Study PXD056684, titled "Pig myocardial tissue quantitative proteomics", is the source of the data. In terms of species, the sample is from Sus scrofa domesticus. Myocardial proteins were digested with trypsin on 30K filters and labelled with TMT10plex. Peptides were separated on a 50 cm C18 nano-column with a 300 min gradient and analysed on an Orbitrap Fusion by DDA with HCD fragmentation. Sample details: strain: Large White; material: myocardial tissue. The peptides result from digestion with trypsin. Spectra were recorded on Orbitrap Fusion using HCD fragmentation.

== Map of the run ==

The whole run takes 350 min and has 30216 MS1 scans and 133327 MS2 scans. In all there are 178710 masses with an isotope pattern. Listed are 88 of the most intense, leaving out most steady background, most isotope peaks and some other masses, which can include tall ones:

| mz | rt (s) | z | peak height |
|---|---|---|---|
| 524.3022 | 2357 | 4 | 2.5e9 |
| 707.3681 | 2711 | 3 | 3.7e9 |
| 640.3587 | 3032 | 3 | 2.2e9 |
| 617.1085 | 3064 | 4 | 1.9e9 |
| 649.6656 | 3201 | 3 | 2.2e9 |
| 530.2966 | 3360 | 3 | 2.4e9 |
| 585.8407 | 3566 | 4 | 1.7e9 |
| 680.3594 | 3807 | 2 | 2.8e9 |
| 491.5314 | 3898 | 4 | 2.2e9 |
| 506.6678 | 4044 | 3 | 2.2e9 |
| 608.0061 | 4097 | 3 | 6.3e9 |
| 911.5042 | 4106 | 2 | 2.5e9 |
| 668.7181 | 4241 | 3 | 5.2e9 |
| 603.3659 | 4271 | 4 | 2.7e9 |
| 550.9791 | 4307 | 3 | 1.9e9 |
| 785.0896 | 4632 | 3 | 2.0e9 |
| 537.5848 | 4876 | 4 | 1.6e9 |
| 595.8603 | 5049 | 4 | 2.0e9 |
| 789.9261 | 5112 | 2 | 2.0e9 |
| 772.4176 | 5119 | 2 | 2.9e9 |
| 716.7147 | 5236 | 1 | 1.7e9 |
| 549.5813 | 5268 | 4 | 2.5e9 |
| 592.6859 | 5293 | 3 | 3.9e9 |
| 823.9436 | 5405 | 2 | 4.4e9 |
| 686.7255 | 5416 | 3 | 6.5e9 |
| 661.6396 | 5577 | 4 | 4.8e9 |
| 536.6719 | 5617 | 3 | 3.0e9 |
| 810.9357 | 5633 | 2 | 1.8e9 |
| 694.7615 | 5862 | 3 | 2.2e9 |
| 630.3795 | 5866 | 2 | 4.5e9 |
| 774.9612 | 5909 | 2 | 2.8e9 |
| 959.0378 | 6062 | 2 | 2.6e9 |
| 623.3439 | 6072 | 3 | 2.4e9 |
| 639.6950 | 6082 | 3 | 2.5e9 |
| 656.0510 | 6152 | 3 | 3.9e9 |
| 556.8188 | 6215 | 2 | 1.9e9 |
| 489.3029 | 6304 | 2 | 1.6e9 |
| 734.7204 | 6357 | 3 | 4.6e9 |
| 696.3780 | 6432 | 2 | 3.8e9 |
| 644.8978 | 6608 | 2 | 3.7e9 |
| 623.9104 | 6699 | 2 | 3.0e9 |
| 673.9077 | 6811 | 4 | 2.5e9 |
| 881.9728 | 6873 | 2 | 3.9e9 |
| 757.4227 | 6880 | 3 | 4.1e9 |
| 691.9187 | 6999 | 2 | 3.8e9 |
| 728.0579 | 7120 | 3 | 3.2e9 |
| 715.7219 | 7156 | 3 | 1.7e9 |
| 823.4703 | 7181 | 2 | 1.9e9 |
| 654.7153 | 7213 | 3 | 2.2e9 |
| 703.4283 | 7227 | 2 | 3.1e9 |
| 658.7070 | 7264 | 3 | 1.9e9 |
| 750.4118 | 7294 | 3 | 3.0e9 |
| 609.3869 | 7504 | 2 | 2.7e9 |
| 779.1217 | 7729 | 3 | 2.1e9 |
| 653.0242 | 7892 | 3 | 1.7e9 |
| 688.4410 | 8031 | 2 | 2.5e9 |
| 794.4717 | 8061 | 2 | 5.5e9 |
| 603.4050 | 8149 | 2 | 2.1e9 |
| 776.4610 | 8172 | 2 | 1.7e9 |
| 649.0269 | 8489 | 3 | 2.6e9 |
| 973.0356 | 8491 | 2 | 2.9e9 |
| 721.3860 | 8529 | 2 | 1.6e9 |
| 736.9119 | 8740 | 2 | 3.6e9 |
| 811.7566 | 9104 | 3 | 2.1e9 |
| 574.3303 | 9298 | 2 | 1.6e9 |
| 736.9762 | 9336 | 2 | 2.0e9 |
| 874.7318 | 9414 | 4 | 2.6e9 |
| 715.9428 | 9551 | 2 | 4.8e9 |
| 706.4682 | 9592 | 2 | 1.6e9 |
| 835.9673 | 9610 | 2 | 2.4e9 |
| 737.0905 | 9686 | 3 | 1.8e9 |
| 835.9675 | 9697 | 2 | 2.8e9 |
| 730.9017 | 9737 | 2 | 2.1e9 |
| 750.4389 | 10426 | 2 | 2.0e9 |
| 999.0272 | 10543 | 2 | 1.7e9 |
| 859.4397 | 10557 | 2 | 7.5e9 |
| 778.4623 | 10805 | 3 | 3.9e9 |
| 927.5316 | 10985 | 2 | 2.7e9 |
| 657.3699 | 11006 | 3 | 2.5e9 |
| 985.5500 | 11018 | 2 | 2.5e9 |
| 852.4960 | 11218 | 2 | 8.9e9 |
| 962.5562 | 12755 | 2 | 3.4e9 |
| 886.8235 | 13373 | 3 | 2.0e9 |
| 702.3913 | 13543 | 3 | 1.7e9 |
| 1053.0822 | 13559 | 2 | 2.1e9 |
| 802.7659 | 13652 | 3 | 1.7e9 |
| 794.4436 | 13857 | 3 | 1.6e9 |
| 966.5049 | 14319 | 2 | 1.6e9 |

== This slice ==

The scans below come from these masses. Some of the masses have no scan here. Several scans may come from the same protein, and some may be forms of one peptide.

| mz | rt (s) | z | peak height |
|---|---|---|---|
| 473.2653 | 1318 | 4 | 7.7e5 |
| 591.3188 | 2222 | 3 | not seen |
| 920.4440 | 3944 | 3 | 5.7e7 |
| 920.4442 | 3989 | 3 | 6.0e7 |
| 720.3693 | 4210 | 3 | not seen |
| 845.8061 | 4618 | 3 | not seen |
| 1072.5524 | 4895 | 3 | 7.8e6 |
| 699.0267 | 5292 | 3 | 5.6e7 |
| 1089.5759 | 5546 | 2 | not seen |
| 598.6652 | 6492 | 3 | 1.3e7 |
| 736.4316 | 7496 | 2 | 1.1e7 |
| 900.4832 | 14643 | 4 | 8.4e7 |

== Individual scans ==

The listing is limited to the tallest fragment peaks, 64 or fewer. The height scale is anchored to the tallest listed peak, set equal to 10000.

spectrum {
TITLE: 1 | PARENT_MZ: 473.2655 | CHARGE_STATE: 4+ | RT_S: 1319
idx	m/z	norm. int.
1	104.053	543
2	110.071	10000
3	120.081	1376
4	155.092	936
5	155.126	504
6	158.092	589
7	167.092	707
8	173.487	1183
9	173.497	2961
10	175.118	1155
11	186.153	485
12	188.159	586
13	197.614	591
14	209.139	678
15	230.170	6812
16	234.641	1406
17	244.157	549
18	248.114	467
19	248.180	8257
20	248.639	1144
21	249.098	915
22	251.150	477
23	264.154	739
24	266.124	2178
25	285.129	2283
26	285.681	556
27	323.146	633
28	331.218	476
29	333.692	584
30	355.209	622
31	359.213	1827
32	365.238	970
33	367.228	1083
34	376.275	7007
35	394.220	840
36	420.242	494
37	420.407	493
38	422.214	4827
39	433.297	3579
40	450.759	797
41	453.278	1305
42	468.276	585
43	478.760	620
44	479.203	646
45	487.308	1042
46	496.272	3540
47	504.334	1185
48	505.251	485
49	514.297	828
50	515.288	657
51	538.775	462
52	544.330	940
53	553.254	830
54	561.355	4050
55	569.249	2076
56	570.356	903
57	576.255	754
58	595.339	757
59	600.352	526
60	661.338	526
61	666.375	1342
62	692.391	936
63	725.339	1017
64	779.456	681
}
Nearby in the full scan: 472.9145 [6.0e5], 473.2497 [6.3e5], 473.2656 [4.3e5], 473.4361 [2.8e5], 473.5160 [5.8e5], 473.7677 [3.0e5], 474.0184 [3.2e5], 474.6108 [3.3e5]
Likeliest peptide: (tmt)-EHVALHQEFHGK(tmt) (0.99)
Protein: Protein FMC1 homolog (A0A480XJB3)
Peak annotations: 110.071 = imm. H; 376.275 = y1; 230.170 = tag ion; 433.297 = y2; 496.272 = b2; 359.213 = b1; 120.081 = imm. F; 666.375 = b4; 248.639 = b2 2+; 570.356 = y3; 595.339 = b3; 779.456 = b5; 478.760 = y6-H2O 2+; 468.276 = a2; 333.692 = b4 2+; 285.681 = y3 2+; 331.218 = a1

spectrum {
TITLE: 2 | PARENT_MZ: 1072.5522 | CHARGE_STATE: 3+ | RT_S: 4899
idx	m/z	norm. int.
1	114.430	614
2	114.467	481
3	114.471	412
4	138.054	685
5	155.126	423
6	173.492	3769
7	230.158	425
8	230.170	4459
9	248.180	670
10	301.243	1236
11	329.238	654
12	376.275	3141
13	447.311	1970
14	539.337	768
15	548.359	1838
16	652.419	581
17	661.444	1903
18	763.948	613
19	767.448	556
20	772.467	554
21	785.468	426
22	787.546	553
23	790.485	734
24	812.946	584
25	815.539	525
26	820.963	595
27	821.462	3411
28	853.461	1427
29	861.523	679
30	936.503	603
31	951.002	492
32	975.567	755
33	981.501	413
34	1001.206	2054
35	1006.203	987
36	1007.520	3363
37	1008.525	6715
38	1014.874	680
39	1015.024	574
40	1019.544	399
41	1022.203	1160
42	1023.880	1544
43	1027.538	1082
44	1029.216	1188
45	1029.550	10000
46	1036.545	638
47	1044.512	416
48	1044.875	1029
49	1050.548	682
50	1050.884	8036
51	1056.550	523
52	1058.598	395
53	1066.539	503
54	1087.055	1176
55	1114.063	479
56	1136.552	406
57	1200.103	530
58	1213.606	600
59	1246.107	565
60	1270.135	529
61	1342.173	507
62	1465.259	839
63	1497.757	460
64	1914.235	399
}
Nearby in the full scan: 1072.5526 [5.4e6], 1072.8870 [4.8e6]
Likeliest peptide: (tmt)-VK(tmt)EMTERLEEEEEM(ox)NAELTAK(tmt) selected as M+3 (0.40); alternatively (tmt)-VK(tmt)EMTERLEEEEEM(ox)N(deam)AELTAK(tmt) selected as M+2 (0.35); alternatively (tmt)-VK(tmt)EM(ox)TERLEEEEEMNAELTAK(tmt) selected as M+3 (0.10)
Protein: a variant or close relative of Myosin-7 (MYH7, P79293)
Peak annotations (top candidate): 230.170 = tag ion; 376.275 = y1; 447.311 = y2; 661.444 = y4; 548.359 = y3; 301.243 = a1; 975.567 = y7; 790.485 = y5; 861.523 = y6; 329.238 = b1; 787.546 = a3; 815.539 = b3; 1058.598 = y8-CH4SO

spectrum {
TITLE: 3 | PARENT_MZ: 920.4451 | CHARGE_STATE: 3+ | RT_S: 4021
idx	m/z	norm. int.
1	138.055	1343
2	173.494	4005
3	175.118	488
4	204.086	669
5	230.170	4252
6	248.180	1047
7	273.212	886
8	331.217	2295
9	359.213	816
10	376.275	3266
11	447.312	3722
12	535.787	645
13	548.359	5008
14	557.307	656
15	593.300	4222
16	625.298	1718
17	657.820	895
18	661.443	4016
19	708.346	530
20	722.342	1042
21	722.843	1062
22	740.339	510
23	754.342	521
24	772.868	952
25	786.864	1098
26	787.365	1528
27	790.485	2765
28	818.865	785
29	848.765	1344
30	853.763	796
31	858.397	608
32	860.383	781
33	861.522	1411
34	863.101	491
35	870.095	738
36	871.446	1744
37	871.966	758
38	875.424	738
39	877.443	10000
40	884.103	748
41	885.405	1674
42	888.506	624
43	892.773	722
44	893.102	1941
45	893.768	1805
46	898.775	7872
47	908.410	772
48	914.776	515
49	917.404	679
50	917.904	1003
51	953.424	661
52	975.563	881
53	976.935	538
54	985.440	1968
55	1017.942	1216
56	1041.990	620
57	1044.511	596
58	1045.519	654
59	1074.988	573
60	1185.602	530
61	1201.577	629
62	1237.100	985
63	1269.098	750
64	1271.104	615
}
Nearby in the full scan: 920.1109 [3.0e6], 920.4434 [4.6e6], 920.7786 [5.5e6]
Likeliest peptide: (tmt)-EM(ox)TERLEEEEEMN(deam)AELTAK(tmt) selected as M+2 (0.60); alternatively (tmt)-EM(ox)TERLEEEEEMNAELTAK(tmt) selected as M+3 (0.20); alternatively (tmt)-EMTERLEEEEEM(ox)NAELTAK(tmt) selected as M+3 (0.10)
Protein: a variant or close relative of Myosin-7 (MYH7, P79293)
Peak annotations (top candidate): 548.359 = y3; 230.170 = tag ion; 661.443 = y4; 447.312 = y2; 376.275 = y1; 790.485 = y5; 331.217 = a1; 861.522 = y6; 359.213 = b1

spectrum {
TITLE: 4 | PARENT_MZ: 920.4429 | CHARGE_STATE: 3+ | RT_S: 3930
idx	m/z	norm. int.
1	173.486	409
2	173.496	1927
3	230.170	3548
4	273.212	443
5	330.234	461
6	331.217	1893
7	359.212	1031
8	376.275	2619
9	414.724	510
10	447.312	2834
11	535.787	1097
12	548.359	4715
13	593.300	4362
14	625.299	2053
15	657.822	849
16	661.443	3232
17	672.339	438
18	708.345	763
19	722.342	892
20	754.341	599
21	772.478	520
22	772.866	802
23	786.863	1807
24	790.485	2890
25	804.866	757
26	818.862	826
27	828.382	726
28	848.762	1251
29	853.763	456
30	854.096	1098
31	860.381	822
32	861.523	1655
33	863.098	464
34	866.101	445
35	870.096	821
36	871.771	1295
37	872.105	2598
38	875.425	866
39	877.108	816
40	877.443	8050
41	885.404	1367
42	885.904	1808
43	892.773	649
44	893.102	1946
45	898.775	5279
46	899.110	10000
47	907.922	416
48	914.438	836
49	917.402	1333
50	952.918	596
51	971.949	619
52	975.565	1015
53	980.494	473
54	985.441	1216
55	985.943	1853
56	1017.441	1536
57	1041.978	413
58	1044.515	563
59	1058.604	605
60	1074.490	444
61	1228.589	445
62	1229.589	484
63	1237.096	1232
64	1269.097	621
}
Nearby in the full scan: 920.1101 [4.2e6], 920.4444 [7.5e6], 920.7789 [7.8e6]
Likeliest peptide: (tmt)-EMTERLEEEEEM(ox)NAELTAK(tmt) selected as M+3 (0.35); alternatively (tmt)-EM(ox)TERLEEEEEMNAELTAK(tmt) selected as M+3 (0.30); alternatively (tmt)-EM(ox)TERLEEEEEMN(deam)AELTAK(tmt) selected as M+2 (0.25)
Protein: a variant or close relative of Myosin-7 (MYH7, P79293)
Peak annotations (top candidate): 548.359 = y3; 230.170 = tag ion; 661.443 = y4; 790.485 = y5; 447.312 = y2; 376.275 = y1; 331.217 = a1; 861.523 = y6; 359.212 = b1; 975.565 = y7; 1058.604 = y8-CH4SO; 772.478 = y5-H2O

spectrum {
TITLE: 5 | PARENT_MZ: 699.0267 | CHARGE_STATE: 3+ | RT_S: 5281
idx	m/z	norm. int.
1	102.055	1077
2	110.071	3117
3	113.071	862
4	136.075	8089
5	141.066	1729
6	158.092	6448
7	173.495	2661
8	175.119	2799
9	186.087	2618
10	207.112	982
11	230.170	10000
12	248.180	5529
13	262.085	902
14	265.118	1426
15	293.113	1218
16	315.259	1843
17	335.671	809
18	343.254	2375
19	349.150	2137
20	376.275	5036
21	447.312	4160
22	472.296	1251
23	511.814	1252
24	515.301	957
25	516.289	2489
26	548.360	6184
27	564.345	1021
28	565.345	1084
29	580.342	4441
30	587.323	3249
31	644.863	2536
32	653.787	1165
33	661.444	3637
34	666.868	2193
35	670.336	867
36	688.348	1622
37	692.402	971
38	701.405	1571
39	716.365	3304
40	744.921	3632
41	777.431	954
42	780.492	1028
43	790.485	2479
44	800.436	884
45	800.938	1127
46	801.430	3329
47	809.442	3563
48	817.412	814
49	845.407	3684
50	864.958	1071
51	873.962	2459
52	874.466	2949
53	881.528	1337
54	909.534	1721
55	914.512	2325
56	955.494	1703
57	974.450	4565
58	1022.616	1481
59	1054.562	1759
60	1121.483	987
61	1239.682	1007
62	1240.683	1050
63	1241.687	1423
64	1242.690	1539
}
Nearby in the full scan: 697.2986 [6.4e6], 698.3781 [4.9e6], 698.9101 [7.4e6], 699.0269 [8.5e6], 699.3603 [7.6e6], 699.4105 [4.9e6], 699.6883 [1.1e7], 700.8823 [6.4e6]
Likeliest peptide: (tmt)-LEEEEEMNAELTAK(tmt) selected as M+1 (0.98)
Protein: a variant or close relative of Myosin-7 (MYH7, P79293)
Peak annotations: 230.170 = tag ion; 548.360 = y3; 376.275 = y1; 447.312 = y2; 661.444 = y4; 790.485 = y5; 343.254 = b1; 315.259 = a1; 472.296 = b2; 102.055 = imm. E

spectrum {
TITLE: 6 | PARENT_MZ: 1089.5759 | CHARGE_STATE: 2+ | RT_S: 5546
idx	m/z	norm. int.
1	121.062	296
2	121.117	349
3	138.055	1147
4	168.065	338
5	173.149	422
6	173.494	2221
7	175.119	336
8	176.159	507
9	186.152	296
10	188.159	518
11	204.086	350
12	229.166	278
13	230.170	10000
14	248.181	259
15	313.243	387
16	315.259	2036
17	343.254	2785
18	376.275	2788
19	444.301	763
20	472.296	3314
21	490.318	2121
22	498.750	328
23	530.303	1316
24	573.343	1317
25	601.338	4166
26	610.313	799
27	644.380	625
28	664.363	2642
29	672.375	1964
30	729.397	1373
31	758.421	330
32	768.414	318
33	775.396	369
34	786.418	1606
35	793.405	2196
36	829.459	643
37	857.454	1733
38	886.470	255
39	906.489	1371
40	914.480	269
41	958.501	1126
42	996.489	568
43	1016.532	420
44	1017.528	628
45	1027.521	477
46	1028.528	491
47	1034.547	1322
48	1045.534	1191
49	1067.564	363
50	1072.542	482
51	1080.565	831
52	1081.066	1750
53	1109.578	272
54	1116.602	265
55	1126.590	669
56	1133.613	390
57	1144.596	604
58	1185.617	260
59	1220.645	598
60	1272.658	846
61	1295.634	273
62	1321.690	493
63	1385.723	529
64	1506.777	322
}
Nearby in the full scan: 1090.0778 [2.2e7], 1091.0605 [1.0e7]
Likeliest peptide: (tmt)-LEEAGGASSVQIE(cam)MNK(tmt) (0.40); alternatively (tmt)-LEEAGGASSVQIEM(cam)NK(tmt) (0.35)
The site of the modification is ambiguous.
Protein: a variant or close relative of Myosin-7 (MYH7, P79293), if the peptide is right
Peak annotations (top candidate): 230.170 = tag ion; 601.338 = b3; 472.296 = b2; 376.275 = y1; 343.254 = b1; 490.318 = y2; 315.259 = a1; 672.375 = b4; 1081.066 = p-NH3 2+; 857.454 = b7; 786.418 = b6; 729.397 = b5; 573.343 = a3; 1080.565 = p-H2O 2+; 444.301 = a2; 829.459 = a7; 644.380 = a4; 1321.690 = y9; 758.421 = a6; 1506.777 = y12; 768.414 = b6-H2O

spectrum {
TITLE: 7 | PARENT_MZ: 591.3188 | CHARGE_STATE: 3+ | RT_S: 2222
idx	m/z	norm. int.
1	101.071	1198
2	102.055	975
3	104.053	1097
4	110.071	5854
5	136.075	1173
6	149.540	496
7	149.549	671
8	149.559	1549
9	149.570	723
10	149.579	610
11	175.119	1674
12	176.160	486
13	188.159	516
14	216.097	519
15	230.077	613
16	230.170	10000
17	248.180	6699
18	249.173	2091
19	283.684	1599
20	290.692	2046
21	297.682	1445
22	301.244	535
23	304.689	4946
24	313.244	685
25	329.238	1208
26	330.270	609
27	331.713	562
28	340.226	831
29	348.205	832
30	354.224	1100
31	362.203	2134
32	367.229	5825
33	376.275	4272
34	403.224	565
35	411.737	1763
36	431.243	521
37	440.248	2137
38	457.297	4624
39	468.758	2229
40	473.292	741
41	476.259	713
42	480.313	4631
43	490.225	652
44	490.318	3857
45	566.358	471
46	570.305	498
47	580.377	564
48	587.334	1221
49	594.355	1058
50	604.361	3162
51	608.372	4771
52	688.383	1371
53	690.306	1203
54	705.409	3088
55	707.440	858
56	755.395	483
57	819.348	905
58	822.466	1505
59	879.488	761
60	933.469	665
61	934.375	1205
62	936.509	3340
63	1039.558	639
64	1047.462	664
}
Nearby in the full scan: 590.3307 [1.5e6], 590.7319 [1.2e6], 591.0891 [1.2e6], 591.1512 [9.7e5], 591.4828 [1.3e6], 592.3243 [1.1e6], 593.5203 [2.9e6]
Likeliest peptide: (tmt)-HLQVDGGMTNNK(tmt) (0.90)
Protein: glycerol kinase (GK, K7GNE5)
Peak annotations: 230.170 = tag ion; 110.071 = imm. H; 367.229 = b1; 304.689 = b3 2+; 608.372 = b3; 480.313 = b2; 376.275 = y1; 490.318 = y2; 936.509 = b7; 604.361 = y3; 705.409 = y4; 468.758 = b7 2+; 440.248 = b6 2+; 411.737 = b5 2+; 822.466 = b5; 688.383 = y4-NH3; 587.334 = y3-NH3; 101.071 = imm. Q; 354.224 = b4 2+; 104.053 = imm. M; 707.440 = b4; 879.488 = b6; 473.292 = y2-NH3; 933.469 = y7-NH3; 230.077 = int(DGG); 403.224 = b5-NH3 2+; 580.377 = a3; 431.243 = b6-H2O 2+; 216.097 = int(TN)

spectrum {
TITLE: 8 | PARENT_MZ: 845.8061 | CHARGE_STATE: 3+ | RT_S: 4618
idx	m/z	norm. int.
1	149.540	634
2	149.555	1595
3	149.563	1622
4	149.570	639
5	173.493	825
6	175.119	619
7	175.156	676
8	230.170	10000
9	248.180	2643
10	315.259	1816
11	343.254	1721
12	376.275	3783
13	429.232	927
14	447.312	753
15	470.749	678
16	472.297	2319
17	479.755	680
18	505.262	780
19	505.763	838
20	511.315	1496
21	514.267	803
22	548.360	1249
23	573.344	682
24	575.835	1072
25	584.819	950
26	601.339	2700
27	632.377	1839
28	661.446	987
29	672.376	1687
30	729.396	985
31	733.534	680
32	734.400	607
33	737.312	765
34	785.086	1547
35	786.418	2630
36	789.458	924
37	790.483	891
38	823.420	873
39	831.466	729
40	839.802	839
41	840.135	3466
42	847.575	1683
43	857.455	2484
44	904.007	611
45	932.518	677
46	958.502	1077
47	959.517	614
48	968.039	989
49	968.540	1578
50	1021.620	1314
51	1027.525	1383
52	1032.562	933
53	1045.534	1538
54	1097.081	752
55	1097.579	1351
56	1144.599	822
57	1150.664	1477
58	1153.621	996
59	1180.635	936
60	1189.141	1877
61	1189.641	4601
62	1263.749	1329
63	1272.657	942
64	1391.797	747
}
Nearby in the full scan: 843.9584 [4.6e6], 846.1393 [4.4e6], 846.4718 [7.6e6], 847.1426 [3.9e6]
Likeliest peptide: (tmt)-LEEAGGASSVQIEM(cam)NK(tmt)K(tmt) (0.40); alternatively (tmt)-LEEAGGASSVQIE(cam)MNK(tmt)K(tmt) (0.30)
The site of the modification is ambiguous.
Protein: a variant or close relative of Myosin-7 (MYH7, P79293), if the peptide is right
Peak annotations (top candidate): 230.170 = tag ion; 376.275 = y1; 840.135 = p-NH3 3+; 601.339 = b3; 786.418 = b6; 857.455 = b7; 472.297 = b2; 315.259 = a1; 343.254 = b1; 672.376 = b4; 847.575 = y3; 968.540 = y14 2+ isotope; 1097.579 = y16 2+ isotope; 968.039 = y14 2+; 729.396 = b5; 1032.562 = y15 2+; 839.802 = p-H2O 3+; 1097.081 = y16 2+; 831.466 = y10-NH3 2+; 573.344 = a3; 733.534 = y2; 932.518 = y13 2+; 959.517 = y14-NH3 2+; 904.007 = y12 2+

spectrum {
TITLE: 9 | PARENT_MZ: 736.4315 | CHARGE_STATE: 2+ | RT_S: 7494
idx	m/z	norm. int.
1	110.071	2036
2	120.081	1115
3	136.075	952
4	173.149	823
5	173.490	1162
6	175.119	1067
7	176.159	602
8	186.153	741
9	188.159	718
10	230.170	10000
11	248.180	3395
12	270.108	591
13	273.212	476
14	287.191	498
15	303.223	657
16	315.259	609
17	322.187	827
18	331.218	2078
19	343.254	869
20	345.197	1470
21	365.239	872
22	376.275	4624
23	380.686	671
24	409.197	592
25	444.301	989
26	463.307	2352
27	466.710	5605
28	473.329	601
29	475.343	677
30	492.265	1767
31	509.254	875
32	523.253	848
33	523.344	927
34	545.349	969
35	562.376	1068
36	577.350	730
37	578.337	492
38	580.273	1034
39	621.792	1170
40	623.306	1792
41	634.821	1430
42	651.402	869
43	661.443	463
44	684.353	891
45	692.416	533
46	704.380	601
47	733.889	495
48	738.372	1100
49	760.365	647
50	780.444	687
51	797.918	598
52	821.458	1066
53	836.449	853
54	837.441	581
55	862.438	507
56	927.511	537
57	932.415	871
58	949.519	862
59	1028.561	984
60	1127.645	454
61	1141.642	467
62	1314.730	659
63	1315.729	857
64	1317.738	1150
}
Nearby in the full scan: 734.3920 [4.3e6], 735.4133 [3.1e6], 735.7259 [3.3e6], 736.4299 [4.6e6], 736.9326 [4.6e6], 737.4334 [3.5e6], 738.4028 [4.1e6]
Likeliest peptide: (tmt)-TITFEQFK(tmt) (0.99)
Protein: Tubulin polymerization promoting protein (TPPP, A0A8D1MZ68)
Peak annotations: 230.170 = tag ion; 376.275 = y1; 331.218 = b1; 120.081 = imm. F; 821.458 = b5; 444.301 = b2; 1028.561 = y6; 545.349 = b3; 523.344 = y2; 651.402 = y3; 949.519 = b6; 780.444 = y4; 303.223 = a1; 927.511 = y5; 692.416 = b4; 1141.642 = y7

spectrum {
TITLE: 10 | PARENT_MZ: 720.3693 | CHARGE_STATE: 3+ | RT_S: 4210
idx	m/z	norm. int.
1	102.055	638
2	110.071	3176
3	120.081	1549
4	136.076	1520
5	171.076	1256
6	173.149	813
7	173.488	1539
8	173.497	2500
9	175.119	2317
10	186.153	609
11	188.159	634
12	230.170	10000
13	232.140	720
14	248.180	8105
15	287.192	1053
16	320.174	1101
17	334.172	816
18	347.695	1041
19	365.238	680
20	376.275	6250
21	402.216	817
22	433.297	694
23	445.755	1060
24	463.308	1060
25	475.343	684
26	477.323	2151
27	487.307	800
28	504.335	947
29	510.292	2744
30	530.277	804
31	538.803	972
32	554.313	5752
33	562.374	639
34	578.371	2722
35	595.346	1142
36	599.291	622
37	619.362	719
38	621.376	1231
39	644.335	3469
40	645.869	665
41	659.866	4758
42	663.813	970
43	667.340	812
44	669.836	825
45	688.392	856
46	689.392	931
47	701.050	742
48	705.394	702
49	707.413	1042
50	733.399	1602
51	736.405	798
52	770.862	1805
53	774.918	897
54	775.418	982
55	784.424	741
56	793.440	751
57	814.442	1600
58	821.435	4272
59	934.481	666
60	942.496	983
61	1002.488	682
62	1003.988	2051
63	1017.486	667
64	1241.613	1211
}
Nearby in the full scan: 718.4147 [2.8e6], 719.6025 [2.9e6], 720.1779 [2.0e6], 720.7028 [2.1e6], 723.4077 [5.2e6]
Likeliest peptide: (tmt)-GPP(ox)GPP(ox)GPP(ox)GEQGLP(ox)GLEGR (0.35)
Protein: Collagen type V alpha 3 chain (COL5A3, A0A8D1M359), if the peptide is right
Peak annotations: 230.170 = tag ion; 554.313 = b4; 821.435 = b7; 644.335 = y6; 175.119 = y1; 814.442 = y8; 1241.613 = y12; 287.192 = b1; 942.496 = y9; 669.836 = y13 2+; 793.440 = a7; 232.140 = y2; 102.055 = imm. E

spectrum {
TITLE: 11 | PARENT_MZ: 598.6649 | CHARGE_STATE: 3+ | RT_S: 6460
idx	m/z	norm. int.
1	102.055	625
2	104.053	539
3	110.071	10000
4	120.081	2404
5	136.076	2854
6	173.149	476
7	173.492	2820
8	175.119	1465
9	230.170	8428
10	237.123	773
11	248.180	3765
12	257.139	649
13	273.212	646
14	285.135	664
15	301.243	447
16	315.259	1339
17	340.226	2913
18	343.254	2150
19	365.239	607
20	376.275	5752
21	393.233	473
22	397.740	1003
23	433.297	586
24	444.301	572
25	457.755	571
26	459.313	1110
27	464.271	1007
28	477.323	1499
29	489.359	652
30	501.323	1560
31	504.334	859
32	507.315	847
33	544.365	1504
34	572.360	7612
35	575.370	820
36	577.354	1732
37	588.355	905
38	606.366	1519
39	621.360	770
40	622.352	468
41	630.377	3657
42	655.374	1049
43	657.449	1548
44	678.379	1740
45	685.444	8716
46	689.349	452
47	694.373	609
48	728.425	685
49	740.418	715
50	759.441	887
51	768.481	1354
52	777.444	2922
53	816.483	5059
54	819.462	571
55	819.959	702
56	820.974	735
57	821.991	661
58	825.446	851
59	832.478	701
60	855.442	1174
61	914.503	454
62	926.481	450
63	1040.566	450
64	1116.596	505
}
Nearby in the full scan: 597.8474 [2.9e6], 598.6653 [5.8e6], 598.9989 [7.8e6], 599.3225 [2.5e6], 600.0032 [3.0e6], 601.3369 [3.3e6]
Likeliest peptide: (tmt)-LTGAIM(ox)HFGNMK(tmt) (0.60); alternatively (tmt)-LTGAIMHYGNMK(tmt) (0.25)
The evidence is split between these peptides.
Protein: Myosin-7 (MYH7, P79293), if the peptide is right
Peak annotations (top candidate): 110.071 = imm. H; 685.444 = b5; 230.170 = tag ion; 572.360 = b4; 376.275 = y1; 120.081 = imm. F; 343.254 = b1; 678.379 = y4; 501.323 = b3; 657.449 = a5; 544.365 = a4; 768.481 = b6-CH4SO; 315.259 = a1; 825.446 = y5; 507.315 = y2; 621.360 = y3; 832.478 = b6; 285.135 = int(HF); 257.139 = int(HF-CO); 444.301 = b2; 104.053 = imm. M; 1116.596 = b8

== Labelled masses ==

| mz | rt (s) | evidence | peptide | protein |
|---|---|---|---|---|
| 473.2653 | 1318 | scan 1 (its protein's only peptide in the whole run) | (tmt)-EHVALHQEFHGK(tmt) | Protein FMC1 homolog (A0A480XJB3) (rests on one peptide) |
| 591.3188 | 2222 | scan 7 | (tmt)-HLQVDGGMTNNK(tmt) | glycerol kinase (K7GNE5) |
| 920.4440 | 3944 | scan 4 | (tmt)-EMTERLEEEEEM(ox)NAELTAK(tmt) selected as M+3 (modification uncertain) | a variant or close relative of MYH7 |
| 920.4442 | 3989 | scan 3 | (tmt)-EM(ox)TERLEEEEEMN(deam)AELTAK(tmt) selected as M+2 (modification uncertain) | a variant or close relative of MYH7 |
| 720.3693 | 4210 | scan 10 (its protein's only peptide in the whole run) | (tmt)-GPP(ox)GPP(ox)GPP(ox)GEQGLP(ox)GLEGR (only a guess) | COL5A3, if the peptide is right (rests on one peptide) |
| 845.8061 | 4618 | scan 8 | (tmt)-LEEAGGASSVQIEM(cam)NK(tmt)K(tmt) (only a guess) | a variant or close relative of MYH7, if the peptide is right |
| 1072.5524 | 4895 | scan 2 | (tmt)-VK(tmt)EMTERLEEEEEM(ox)NAELTAK(tmt) selected as M+3 (modification uncertain) | a variant or close relative of MYH7 |
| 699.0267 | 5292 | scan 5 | (tmt)-LEEEEEMNAELTAK(tmt) selected as M+1 | a variant or close relative of MYH7 |
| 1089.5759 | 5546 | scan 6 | (tmt)-LEEAGGASSVQIE(cam)MNK(tmt) (only a guess) | a variant or close relative of MYH7, if the peptide is right |
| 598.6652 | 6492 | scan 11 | (tmt)-LTGAIM(ox)HFGNMK(tmt) (uncertain) | MYH7, if the peptide is right |
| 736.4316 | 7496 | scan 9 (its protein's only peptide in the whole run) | (tmt)-TITFEQFK(tmt) | TPPP (rests on one peptide) |
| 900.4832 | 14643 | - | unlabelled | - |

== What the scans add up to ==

- Scans 2, 3, 4 and 5: 3 peptides of Myosin-7 (MYH7, P79293) or of its close relatives. Scans 6, 8 and 11 may belong here too.